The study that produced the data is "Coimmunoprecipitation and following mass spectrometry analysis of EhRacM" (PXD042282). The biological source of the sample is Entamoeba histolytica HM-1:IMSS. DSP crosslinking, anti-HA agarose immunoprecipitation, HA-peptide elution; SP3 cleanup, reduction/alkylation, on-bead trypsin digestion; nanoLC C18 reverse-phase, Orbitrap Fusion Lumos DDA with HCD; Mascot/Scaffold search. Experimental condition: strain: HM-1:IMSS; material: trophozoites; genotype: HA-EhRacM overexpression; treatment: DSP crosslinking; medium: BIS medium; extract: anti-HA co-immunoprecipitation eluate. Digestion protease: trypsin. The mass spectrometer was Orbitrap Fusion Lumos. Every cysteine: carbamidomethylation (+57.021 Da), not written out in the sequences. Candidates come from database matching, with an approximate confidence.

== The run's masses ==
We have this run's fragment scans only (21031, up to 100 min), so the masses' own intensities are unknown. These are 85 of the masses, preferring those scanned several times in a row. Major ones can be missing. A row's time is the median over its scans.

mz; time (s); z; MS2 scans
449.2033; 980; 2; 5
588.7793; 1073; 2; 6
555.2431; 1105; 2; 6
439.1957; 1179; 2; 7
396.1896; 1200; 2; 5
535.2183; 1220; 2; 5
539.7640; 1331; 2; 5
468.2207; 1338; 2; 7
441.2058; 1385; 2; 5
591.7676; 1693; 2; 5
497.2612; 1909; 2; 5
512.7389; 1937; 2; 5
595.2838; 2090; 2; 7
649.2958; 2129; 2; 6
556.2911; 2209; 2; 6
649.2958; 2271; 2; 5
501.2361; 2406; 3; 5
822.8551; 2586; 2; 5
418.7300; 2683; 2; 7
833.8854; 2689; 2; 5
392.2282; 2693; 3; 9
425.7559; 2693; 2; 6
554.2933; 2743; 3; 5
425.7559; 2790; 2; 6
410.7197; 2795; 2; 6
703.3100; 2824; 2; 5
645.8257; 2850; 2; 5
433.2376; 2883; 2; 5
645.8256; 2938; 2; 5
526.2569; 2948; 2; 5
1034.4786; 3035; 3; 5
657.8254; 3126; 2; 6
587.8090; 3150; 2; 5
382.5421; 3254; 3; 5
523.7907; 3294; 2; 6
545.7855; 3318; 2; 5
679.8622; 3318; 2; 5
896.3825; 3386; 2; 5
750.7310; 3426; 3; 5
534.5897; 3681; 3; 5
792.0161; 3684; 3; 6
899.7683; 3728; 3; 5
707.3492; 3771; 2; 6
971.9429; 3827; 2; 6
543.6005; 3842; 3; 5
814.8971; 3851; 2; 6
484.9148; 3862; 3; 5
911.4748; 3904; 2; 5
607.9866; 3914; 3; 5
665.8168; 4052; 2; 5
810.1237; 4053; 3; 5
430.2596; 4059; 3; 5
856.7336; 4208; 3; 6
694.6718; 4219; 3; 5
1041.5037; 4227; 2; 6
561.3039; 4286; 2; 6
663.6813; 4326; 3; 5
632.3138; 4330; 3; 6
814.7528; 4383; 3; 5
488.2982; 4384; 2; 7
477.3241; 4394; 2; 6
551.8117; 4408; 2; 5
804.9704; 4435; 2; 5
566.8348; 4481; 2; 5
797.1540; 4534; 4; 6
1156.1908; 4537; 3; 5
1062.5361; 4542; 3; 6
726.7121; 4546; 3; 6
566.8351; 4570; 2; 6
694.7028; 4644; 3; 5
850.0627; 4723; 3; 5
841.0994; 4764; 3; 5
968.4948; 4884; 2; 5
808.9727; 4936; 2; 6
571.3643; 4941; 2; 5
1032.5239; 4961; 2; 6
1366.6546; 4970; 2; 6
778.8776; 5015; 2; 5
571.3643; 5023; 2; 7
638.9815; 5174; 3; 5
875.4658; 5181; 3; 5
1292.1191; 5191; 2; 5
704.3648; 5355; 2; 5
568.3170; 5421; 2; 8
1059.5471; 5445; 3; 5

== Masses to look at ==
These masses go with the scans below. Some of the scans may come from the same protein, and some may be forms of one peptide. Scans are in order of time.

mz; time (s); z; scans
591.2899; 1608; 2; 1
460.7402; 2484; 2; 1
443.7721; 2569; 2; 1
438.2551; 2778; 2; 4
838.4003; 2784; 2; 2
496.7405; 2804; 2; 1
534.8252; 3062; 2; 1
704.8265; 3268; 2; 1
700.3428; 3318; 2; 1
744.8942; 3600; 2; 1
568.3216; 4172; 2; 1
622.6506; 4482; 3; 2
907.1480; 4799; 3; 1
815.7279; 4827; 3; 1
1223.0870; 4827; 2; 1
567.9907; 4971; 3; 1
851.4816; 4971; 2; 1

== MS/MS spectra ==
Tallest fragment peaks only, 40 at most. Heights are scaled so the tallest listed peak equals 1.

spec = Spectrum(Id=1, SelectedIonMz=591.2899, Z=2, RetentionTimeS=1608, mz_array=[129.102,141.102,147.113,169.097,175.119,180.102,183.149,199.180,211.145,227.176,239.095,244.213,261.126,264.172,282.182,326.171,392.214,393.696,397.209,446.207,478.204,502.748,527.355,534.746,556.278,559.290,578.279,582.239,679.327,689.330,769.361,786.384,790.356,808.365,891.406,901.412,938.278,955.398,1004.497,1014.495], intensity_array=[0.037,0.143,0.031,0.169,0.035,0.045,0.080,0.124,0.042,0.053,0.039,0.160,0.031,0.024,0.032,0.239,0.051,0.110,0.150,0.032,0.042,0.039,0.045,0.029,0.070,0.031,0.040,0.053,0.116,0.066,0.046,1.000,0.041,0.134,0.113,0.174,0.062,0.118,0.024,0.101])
Shortlist:
* ILM[Oxidation]ETGESGTK: 0.99
From: non-specific serine/threonine protein kinase (EHI_151950, C4LSN4)
Annotation: y1 +K at 147.113; y4 +SGT at 392.214; y6 +GE at 578.279; y7 +T at 679.327; y8 +E at 808.365; y9 +M[Oxidation] at 955.398; y9^2+ at 478.204; y10^2+ +L at 534.746; b2 +IL at 227.176; b7 at 790.356; y1-18 at 129.102; y9-64 at 891.406; y9-64^2+ at 446.207; y10-64^2+ at 502.748; a2 at 199.180; prec-64^2+ at 559.290

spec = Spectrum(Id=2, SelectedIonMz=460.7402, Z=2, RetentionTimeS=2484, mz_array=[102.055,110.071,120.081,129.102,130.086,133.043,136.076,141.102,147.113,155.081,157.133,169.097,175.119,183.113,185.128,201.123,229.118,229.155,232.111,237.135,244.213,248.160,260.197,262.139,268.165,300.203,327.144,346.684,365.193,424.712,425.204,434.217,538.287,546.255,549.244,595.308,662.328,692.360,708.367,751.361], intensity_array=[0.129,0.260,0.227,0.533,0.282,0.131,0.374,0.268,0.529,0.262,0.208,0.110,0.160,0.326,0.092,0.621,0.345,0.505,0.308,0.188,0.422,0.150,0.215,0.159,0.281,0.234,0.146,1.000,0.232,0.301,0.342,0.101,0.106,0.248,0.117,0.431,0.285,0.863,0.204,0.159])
Shortlist:
* LDPGIYDK: 0.99
From: RuvB-like helicase (EHI_040360, C4M2G5)
Annotation: y1 +K at 147.113; y2 +D at 262.139; y3 +Y at 425.204; y4 +I at 538.287; y5 +G at 595.308; y6 +P at 692.360; y6^2+ at 346.684; b2 +LD at 229.118; y1-18 at 129.102; y1-17 at 130.086; a2 at 201.123; int PG at 155.081; int PGI at 268.165; int PGIYD at 546.255; immonium Y at 136.076

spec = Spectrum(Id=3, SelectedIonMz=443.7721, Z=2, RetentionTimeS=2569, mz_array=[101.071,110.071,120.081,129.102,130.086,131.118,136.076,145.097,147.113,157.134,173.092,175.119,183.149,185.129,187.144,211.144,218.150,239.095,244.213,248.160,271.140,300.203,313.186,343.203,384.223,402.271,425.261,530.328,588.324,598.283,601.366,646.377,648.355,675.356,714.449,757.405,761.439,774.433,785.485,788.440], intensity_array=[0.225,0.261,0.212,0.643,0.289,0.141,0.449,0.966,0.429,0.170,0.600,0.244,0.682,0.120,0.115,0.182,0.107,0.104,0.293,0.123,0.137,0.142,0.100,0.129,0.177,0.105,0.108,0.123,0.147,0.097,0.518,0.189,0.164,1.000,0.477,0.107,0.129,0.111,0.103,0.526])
Shortlist:
* TALAQALAK: 0.99
From: RuvB-like helicase (EHI_040360, C4M2G5)
Annotation: y1 +K at 147.113; y2 +A at 218.150; y4 +AL at 402.271; y5 +Q at 530.328; y6 +A at 601.366; y7 +L at 714.449; y8 +A at 785.485; b2 +TA at 173.092; y1-18 at 129.102; y1-17 at 130.086; a2 at 145.097; int AQA at 271.140; int LAQ at 313.186; int ALAQ at 384.223; immonium Q at 101.071

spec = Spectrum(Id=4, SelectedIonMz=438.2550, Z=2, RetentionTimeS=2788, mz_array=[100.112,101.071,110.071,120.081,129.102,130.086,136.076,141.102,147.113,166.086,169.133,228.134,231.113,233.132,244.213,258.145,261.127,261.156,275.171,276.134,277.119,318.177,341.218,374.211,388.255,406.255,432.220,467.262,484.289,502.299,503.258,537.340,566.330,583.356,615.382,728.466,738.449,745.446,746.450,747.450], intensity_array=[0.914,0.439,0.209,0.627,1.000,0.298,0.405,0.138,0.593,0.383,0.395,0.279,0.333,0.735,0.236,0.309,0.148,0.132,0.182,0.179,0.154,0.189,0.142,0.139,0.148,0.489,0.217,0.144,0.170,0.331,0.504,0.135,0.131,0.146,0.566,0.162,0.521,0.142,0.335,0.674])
Shortlist:
* M[Oxidation]LLNLQK: 0.99
From: 26S proteasome non-ATPase regulatory subunit 14, putative (EHI_164750, C4M1W8)
Annotation: y1 +K at 147.113; y2 +Q at 275.171; y3 +L at 388.255; y4 +N at 502.299; y5 +L at 615.382; y6 +L at 728.466; b2 +M[Oxidation]L at 261.127; b3 +L at 374.211; y1-18 at 129.102; y1-17 at 130.086; y2-17 at 258.145; y4-18 at 484.289; b5-64 at 537.340; a2 at 233.132; prec-64^2+ at 406.255; int LLN at 341.218; immonium Q at 101.071

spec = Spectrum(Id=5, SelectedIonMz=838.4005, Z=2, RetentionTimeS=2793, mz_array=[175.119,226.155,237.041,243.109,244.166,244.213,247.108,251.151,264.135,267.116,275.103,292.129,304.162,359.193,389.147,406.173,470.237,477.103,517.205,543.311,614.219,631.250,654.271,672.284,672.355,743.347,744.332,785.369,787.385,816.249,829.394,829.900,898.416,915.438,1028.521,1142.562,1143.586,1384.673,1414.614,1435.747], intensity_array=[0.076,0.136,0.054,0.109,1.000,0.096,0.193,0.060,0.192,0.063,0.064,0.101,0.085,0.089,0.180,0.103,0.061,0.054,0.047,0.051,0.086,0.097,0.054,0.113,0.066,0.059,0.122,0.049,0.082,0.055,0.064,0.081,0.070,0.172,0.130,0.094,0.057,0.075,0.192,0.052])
Shortlist:
* QYNQNIQDEALDPK: 0.99
From: 26S proteasome non-ATPase regulatory subunit 14, putative (EHI_164750, C4M1W8)
Annotation: y2 +PK at 244.166; y3 +D at 359.193; y5 +AL at 543.311; y6 +E at 672.355; y7 +D at 787.385; y8 +Q at 915.438; y9 +I at 1028.521; y10 +N at 1142.562; y12 +NQ at 1384.673; b2 +QY at 292.129; b3 +N at 406.173; y2-18 at 226.155; y8-17 at 898.416; b2-17 at 275.103; b3-17 at 389.147; b4-17 at 517.205; b5-17 at 631.250; b6-18 at 743.347; b6-17 at 744.332; b12-18 at 1414.614; a2 at 264.135; prec-18^2+ at 829.394; prec-17^2+ at 829.900; int NQ at 243.109; int NQNI at 470.237

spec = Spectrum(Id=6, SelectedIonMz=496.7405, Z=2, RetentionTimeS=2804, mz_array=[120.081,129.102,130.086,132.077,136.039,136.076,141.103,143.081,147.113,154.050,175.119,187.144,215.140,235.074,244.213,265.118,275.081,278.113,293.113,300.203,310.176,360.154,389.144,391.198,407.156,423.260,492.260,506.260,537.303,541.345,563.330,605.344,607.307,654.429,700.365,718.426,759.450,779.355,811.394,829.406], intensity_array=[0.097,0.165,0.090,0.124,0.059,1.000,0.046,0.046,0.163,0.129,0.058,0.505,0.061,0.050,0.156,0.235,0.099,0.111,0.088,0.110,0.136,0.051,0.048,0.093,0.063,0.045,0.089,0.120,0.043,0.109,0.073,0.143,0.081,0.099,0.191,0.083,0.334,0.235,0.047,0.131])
Shortlist:
* YEYNLYK: 0.99
From: non-specific serine/threonine protein kinase (EHI_151950, C4LSN4)
Annotation: y1 +K at 147.113; y2 +Y at 310.176; y3 +L at 423.260; y4 +N at 537.303; y5 +Y at 700.365; y6 +E at 829.406; b2 +YE at 293.113; y1-18 at 129.102; y1-17 at 130.086; y6-18 at 811.394; a2 at 265.118; int EYN-18 at 389.144; int YNL at 391.198; int EYN at 407.156; immonium Y at 136.076

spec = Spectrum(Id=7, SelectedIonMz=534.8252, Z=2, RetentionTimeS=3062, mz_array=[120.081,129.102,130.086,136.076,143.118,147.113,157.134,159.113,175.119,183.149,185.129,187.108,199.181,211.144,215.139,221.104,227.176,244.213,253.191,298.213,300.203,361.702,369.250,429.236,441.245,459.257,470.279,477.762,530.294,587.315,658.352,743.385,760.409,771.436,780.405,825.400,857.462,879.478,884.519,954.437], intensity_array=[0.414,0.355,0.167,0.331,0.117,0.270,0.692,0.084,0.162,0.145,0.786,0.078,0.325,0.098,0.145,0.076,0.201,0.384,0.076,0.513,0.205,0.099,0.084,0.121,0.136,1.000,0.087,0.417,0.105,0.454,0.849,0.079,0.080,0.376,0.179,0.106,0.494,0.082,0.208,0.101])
Shortlist:
* AILLAGAPGTGK: 0.99
From: RuvB-like helicase (EHI_040360, C4M2G5)
Annotation: y1 +K at 147.113; y5 at 459.257; y6 +A at 530.294; y7 +G at 587.315; y8 +A at 658.352; y9 +L at 771.436; y10 +L at 884.519; b2 +AI at 185.129; b3 +L at 298.213; y1-18 at 129.102; y1-17 at 130.086; y2-17 at 187.108; y5-18 at 441.245; a2 at 157.134; int IL-28 at 199.181; int IL at 227.176

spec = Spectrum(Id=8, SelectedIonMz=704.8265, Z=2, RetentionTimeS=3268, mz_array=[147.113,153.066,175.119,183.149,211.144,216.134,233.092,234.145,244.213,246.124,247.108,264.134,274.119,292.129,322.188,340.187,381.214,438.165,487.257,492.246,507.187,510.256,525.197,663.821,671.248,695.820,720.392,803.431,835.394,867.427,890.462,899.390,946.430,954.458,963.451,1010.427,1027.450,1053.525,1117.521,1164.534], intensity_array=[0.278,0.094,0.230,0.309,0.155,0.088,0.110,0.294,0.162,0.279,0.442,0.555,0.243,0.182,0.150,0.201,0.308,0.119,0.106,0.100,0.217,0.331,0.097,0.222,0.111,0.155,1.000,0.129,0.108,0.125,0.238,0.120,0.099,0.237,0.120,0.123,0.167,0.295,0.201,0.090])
Shortlist:
* QYYSM[Oxidation]PIEFSK: 0.99
From: 26S proteasome non-ATPase regulatory subunit 14, putative (EHI_164750, C4M1W8)
Annotation: y1 +K at 147.113; y2 +S at 234.145; y3 +F at 381.214; y4 +E at 510.256; y6 +PI at 720.392; y7 +M[Oxidation] at 867.427; y8 +S at 954.458; y9 +Y at 1117.521; b2 +QY at 292.129; b7 at 899.390; y2-18 at 216.134; y4-18 at 492.246; y7-64 at 803.431; y8-64 at 890.462; y9-64 at 1053.525; b2-18 at 274.119; b3-17 at 438.165; b4-17 at 525.197; b5-18 at 671.248; b7-64 at 835.394; b8-18 at 1010.427; a2 at 264.134; prec-18^2+ at 695.820; int PI-28 at 183.149; int PI at 211.144; int PIE at 340.187; int PIEF at 487.257

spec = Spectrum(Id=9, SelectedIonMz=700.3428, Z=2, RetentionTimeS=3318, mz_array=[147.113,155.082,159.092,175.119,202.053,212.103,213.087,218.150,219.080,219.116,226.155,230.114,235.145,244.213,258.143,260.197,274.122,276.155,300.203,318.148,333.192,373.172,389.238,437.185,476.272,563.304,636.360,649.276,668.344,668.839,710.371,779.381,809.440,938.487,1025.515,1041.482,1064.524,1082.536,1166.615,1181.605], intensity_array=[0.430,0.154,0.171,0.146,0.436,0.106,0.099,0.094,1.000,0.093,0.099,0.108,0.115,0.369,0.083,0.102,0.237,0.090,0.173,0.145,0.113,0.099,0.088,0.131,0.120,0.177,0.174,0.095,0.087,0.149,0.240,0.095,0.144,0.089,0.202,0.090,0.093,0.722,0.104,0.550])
Shortlist:
* AM[Oxidation]VGSEVFSSEIK: 0.99
From: RuvB-like helicase (EHI_040360, C4M2G5)
Annotation: y1 +K at 147.113; y2 +I at 260.197; y3 +E at 389.238; y4 +S at 476.272; y5 +S at 563.304; y6 +F at 710.371; y7 +V at 809.440; y8 +E at 938.487; y9 +S at 1025.515; y10 +G at 1082.536; y11 +V at 1181.605; b2 +AM[Oxidation] at 219.080; b3 +V at 318.148; y10-18 at 1064.524; b2-64 at 155.082; prec-64^2+ at 668.344; int VGSE at 373.172

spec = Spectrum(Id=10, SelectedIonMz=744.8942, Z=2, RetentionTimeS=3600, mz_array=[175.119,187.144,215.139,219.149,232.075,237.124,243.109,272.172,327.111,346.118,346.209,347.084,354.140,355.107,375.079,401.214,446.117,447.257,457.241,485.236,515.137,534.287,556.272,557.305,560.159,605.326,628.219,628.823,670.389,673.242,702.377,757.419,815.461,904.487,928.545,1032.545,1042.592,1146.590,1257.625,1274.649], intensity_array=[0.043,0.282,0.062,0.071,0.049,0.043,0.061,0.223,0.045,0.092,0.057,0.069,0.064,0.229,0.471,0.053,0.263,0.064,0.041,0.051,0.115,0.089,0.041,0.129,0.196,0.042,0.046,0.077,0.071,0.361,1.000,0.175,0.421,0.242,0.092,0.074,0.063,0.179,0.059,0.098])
Shortlist:
* TIQNQFSLGVEPR: 0.99
From: 26S proteasome non-ATPase regulatory subunit 14, putative (EHI_164750, C4M1W8)
Annotation: y1 +R at 175.119; y2 +P at 272.172; y3 +E at 401.214; y5 +GV at 557.305; y6 +L at 670.389; y7 +S at 757.419; y8 +F at 904.487; y9 +Q at 1032.545; y10 +N at 1146.590; y11 +Q at 1274.649; b2 +TI at 215.139; b4 +QN at 457.241; y11-17 at 1257.625; y11-18^2+ at 628.823; a2 at 187.144

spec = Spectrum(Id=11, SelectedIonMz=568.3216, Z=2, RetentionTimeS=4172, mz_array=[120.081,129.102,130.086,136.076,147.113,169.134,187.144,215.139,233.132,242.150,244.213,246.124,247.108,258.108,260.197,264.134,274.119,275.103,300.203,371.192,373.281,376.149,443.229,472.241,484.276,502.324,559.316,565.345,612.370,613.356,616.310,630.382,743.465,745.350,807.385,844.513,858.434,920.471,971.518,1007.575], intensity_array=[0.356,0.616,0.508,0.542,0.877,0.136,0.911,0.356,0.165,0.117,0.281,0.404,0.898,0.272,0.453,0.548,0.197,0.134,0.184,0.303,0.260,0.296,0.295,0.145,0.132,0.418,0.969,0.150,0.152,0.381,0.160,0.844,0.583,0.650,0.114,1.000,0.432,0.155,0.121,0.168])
Shortlist:
* QYTLQELLK: 0.99
From: RuvB-like helicase (EHI_040360, C4M2G5)
Annotation: y1 +K at 147.113; y2 +L at 260.197; y3 +L at 373.281; y4 +E at 502.324; y5 +Q at 630.382; y6 +L at 743.465; y7 +T at 844.513; y8 +Y at 1007.575; y1-18 at 129.102; y1-17 at 130.086; y5-18 at 612.370; y5-17 at 613.356; b2-18 at 274.119; b2-17 at 275.103; b3-17 at 376.149; b5-18 at 616.310; b6-18 at 745.350; b7-18 at 858.434; b8-18 at 971.518; a2 at 264.134; prec-18^2+ at 559.316; int TL-28 at 187.144; int TL at 215.139; int LQ at 242.150; int QE at 258.108; int LQE at 371.192; int TLQE at 472.241; int LQEL at 484.276; immonium Y at 136.076

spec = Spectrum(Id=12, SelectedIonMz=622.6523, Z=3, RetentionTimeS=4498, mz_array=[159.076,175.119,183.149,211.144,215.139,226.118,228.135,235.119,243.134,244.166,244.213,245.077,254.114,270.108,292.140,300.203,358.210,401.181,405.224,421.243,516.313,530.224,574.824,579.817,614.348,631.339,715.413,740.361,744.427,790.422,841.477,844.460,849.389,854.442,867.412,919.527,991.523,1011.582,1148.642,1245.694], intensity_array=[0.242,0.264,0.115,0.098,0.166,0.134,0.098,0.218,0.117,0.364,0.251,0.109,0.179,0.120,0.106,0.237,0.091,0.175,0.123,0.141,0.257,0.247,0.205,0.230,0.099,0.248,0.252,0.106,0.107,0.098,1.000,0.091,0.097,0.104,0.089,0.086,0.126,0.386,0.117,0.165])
Shortlist:
* GTEDFAPHGIPLDLLDR: 0.99
From: RuvB-like helicase (EHI_040360, C4M2G5)
Annotation: y1 +R at 175.119; y4 +LLD at 516.313; y5 +D at 631.339; y6 +L at 744.427; y7 +P at 841.477; y7^2+ at 421.243; y9 +GI at 1011.582; y10 +H at 1148.642; y10^2+ at 574.824; y11 +P at 1245.694; y15^2+ at 854.442; b2 +GT at 159.076; y11-18^2+ at 614.348; b3-18 at 270.108; int IP-28 at 183.149; int IP at 211.144; int PH at 235.119; int ED at 245.077; int PHG at 292.140; int PHGI at 405.224

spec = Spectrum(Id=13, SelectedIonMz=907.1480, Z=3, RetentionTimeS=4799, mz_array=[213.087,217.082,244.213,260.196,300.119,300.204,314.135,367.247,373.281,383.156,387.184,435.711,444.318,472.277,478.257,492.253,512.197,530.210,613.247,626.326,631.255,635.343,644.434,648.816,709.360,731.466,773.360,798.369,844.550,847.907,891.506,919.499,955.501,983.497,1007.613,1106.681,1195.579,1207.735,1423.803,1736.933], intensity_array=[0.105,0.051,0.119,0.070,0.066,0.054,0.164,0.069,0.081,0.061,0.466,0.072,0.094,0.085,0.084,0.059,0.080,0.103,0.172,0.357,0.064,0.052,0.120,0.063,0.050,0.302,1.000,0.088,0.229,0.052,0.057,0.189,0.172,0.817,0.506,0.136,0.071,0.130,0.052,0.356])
Shortlist:
* RPISGDM[Oxidation]PLPDTSETVYISSLALLK: 0.99
From: 26S proteasome non-ATPase regulatory subunit 14, putative (EHI_164750, C4M1W8)
Annotation: y2 +LK at 260.196; y3 +L at 373.281; y4 +A at 444.318; y6 +SL at 644.434; y7 +S at 731.466; y8 +I at 844.550; y9 +Y at 1007.613; y10 +V at 1106.681; y11 +T at 1207.735; y13 +SE at 1423.803; y16 +PDT at 1736.933; b3 +RPI at 367.247; b6 +SGD at 626.326; b7 +M[Oxidation] at 773.360; b7^2+ at 387.184; b8^2+ +P at 435.711; b9 +L at 983.497; b9^2+ at 492.253; b11 +PD at 1195.579; b12^2+ +T at 648.816; b7-64 at 709.360; b9-64 at 919.499; b15-18^2+ at 798.369; b16-18^2+ at 847.907; a9 at 955.501; int PD at 213.087; int DT at 217.082; int PDT at 314.135; int PDTSE at 530.210; int PDTSET at 631.255

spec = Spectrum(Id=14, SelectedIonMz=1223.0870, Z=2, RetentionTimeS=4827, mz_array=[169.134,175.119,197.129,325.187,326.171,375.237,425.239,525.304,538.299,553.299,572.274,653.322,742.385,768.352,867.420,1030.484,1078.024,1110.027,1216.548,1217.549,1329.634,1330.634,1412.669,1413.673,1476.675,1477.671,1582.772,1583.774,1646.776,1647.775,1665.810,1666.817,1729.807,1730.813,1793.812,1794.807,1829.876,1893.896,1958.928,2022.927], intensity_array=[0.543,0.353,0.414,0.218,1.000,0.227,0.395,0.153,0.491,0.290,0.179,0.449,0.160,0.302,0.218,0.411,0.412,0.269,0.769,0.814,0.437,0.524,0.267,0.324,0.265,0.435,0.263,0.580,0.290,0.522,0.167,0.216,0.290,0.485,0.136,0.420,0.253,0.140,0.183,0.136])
Shortlist:
* AGVPVEVM[Oxidation]GLM[Oxidation]LGEYVDDYTVR: 0.99
From: 26S proteasome non-ATPase regulatory subunit 14, putative (EHI_164750, C4M1W8)
Annotation: y1 +R at 175.119; y3 +TV at 375.237; y4 +Y at 538.299; y5 +D at 653.322; y6 +D at 768.352; y7 +V at 867.420; y8 +Y at 1030.484; y10 +GE at 1216.548; y11 +L at 1329.634; y12 +M[Oxidation] at 1476.675; y14 +GL at 1646.776; y15 +M[Oxidation] at 1793.812; b4 at 325.187; b6 +VE at 553.299; y12-64 at 1412.669; y14-64 at 1582.772; y15-64 at 1729.807; a6 at 525.304; int PVE at 326.171; int VPVE at 425.239; int PVEVM[Oxidation] at 572.274; y10 isotope at 1217.549; y11 isotope at 1330.634; y12-64 isotope at 1413.673; y12 isotope at 1477.671; y14 isotope at 1647.775; y15-64 isotope at 1730.813

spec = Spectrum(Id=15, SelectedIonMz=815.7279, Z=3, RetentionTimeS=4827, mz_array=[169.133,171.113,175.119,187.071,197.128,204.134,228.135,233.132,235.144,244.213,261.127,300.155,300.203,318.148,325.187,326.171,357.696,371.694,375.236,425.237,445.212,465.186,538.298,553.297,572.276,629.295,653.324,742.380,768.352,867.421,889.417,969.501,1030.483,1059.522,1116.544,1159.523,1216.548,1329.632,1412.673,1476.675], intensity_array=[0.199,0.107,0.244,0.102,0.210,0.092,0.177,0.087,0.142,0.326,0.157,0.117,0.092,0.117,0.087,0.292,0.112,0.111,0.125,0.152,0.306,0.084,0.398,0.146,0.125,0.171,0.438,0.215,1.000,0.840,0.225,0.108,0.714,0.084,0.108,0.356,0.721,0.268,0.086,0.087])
Same neutral mass as scan 14, at another charge and at about the same time. Shared peaks include scan 14's y4, y5, y6, y7, y8, y10, y11 and y12.
Shortlist:
* AGVPVEVM[Oxidation]GLM[Oxidation]LGEYVDDYTVR: 0.99
From: 26S proteasome non-ATPase regulatory subunit 14, putative (EHI_164750, C4M1W8)
Annotation: y1 +R at 175.119; y3 +TV at 375.236; y4 +Y at 538.298; y5 +D at 653.324; y6 +D at 768.352; y7 +V at 867.421; y8 +Y at 1030.483; y9 +E at 1159.523; y10 +G at 1216.548; y11 +L at 1329.632; y12 +M[Oxidation] at 1476.675; b3 +AGV at 228.135; b4 +P at 325.187; b6 +VE at 553.297; b10 at 969.501; b11 +M[Oxidation] at 1116.544; y12-64 at 1412.673; int VP-28 at 169.133; int GL at 171.113; int GE at 187.071; int VP at 197.128; int LM[Oxidation]-28 at 233.132; int LM[Oxidation] at 261.127; int LGE at 300.155; int M[Oxidation]GL at 318.148; int PVE at 326.171; int VPVE at 425.237; int M[Oxidation]GLM[Oxidation] at 465.186; int PVEVM[Oxidation] at 572.276; int PVEVM[Oxidation]G at 629.295

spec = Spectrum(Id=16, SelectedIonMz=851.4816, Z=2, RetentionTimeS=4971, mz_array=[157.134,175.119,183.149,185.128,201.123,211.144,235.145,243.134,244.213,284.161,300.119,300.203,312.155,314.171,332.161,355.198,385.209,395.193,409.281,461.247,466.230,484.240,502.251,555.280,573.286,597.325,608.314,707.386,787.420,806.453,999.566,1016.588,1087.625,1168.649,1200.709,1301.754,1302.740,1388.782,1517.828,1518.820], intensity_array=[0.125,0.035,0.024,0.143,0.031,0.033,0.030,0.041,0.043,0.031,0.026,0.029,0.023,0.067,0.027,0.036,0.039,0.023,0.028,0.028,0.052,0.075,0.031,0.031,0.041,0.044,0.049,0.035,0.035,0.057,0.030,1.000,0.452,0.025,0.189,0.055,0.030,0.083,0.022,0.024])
Shortlist:
* ALESTLAPIVVFATNR: 0.99
From: RuvB-like helicase (EHI_040360, C4M2G5)
Annotation: y1 +R at 175.119; y4 +ATN at 461.247; y5 +F at 608.314; y6 +V at 707.386; y7 +V at 806.453; y9 +PI at 1016.588; y10 +A at 1087.625; y11 +L at 1200.709; y12 +T at 1301.754; y13 +S at 1388.782; y14 +E at 1517.828; b2 +AL at 185.128; b3 +E at 314.171; b5 +ST at 502.251; y9-17 at 999.566; b5-18 at 484.240; b6-18 at 597.325; a2 at 157.134; int PI-28 at 183.149; int PI at 211.144; int LE at 243.134; int PIVV at 409.281; y14 isotope at 1518.820

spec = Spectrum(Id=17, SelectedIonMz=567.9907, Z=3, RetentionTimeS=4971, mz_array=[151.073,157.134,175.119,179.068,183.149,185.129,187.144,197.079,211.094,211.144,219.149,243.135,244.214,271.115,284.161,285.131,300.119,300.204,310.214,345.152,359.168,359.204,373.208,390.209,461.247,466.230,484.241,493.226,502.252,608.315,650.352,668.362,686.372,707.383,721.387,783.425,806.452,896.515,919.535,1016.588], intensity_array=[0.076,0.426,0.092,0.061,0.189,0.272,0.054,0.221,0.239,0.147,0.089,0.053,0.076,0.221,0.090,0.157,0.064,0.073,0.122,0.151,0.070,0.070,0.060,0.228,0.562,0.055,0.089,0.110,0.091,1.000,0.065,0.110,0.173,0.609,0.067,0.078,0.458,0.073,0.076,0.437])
Same neutral mass as scan 16, at another charge and at about the same time. Recurring here: scan 16's b2, b5, y1, y4, y5, y6, y7 and y9.
Shortlist:
* ALESTLAPIVVFATNR: 0.99
From: RuvB-like helicase (EHI_040360, C4M2G5)
Annotation: y1 +R at 175.119; y3 +TN at 390.209; y4 +A at 461.247; y5 +F at 608.315; y6 +V at 707.383; y7 +V at 806.452; y8 +I at 919.535; y9 +P at 1016.588; b2 +AL at 185.129; b5 +EST at 502.252; b7 +LA at 686.372; b8 +P at 783.425; b9 +I at 896.515; b5-18 at 484.241; b7-18 at 668.362; a2 at 157.134; int PI-28 at 183.149; int PI at 211.144; int LE at 243.135; int PIV at 310.214; int STLA at 373.208

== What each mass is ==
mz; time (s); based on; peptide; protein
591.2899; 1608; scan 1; ILM[Oxidation]ETGESGTK; non-specific serine/threonine protein kinase (C4LSN4)
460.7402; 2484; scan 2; LDPGIYDK; RuvB-like helicase (C4M2G5)
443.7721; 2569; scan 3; TALAQALAK; RuvB-like helicase (C4M2G5)
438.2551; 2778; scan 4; M[Oxidation]LLNLQK; 26S proteasome non-ATPase regulatory subunit 14, putative (C4M1W8)
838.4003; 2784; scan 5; QYNQNIQDEALDPK; 26S proteasome non-ATPase regulatory subunit 14, putative (C4M1W8)
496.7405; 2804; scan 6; YEYNLYK; non-specific serine/threonine protein kinase (C4LSN4)
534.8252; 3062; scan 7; AILLAGAPGTGK; RuvB-like helicase (C4M2G5)
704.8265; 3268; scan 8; QYYSM[Oxidation]PIEFSK; 26S proteasome non-ATPase regulatory subunit 14, putative (C4M1W8)
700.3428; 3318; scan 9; AM[Oxidation]VGSEVFSSEIK; RuvB-like helicase (C4M2G5)
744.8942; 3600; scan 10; TIQNQFSLGVEPR; 26S proteasome non-ATPase regulatory subunit 14, putative (C4M1W8)
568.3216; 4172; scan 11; QYTLQELLK; RuvB-like helicase (C4M2G5)
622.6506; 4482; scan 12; GTEDFAPHGIPLDLLDR; RuvB-like helicase (C4M2G5)
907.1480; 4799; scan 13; RPISGDM[Oxidation]PLPDTSETVYISSLALLK; 26S proteasome non-ATPase regulatory subunit 14, putative (C4M1W8)
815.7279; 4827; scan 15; AGVPVEVM[Oxidation]GLM[Oxidation]LGEYVDDYTVR; 26S proteasome non-ATPase regulatory subunit 14, putative (C4M1W8)
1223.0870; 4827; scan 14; AGVPVEVM[Oxidation]GLM[Oxidation]LGEYVDDYTVR; 26S proteasome non-ATPase regulatory subunit 14, putative (C4M1W8)
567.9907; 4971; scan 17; ALESTLAPIVVFATNR; RuvB-like helicase (C4M2G5)
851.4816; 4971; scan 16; ALESTLAPIVVFATNR; RuvB-like helicase (C4M2G5)

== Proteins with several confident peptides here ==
- Scans 1 and 6: 2 peptides of non-specific serine/threonine protein kinase (EHI_151950, C4LSN4). These scans cover residues 53-70 of its 335 residues.
- Scans 2, 3, 7, 9, 11, 12, 16 and 17: 7 peptides of RuvB-like helicase (EHI_040360, C4M2G5). These scans cover residues 65-85, 95-107, 172-179, 311-326, 333-349 and 357-365 of its 439 residues.
- Scans 4, 5, 8, 10, 13, 14 and 15: 6 peptides of 26S proteasome non-ATPase regulatory subunit 14, putative (EHI_164750, C4M1W8). These scans cover residues 8-32, 39-60, 154-166, 190-200, 207-213 and 244-257 of its 298 residues.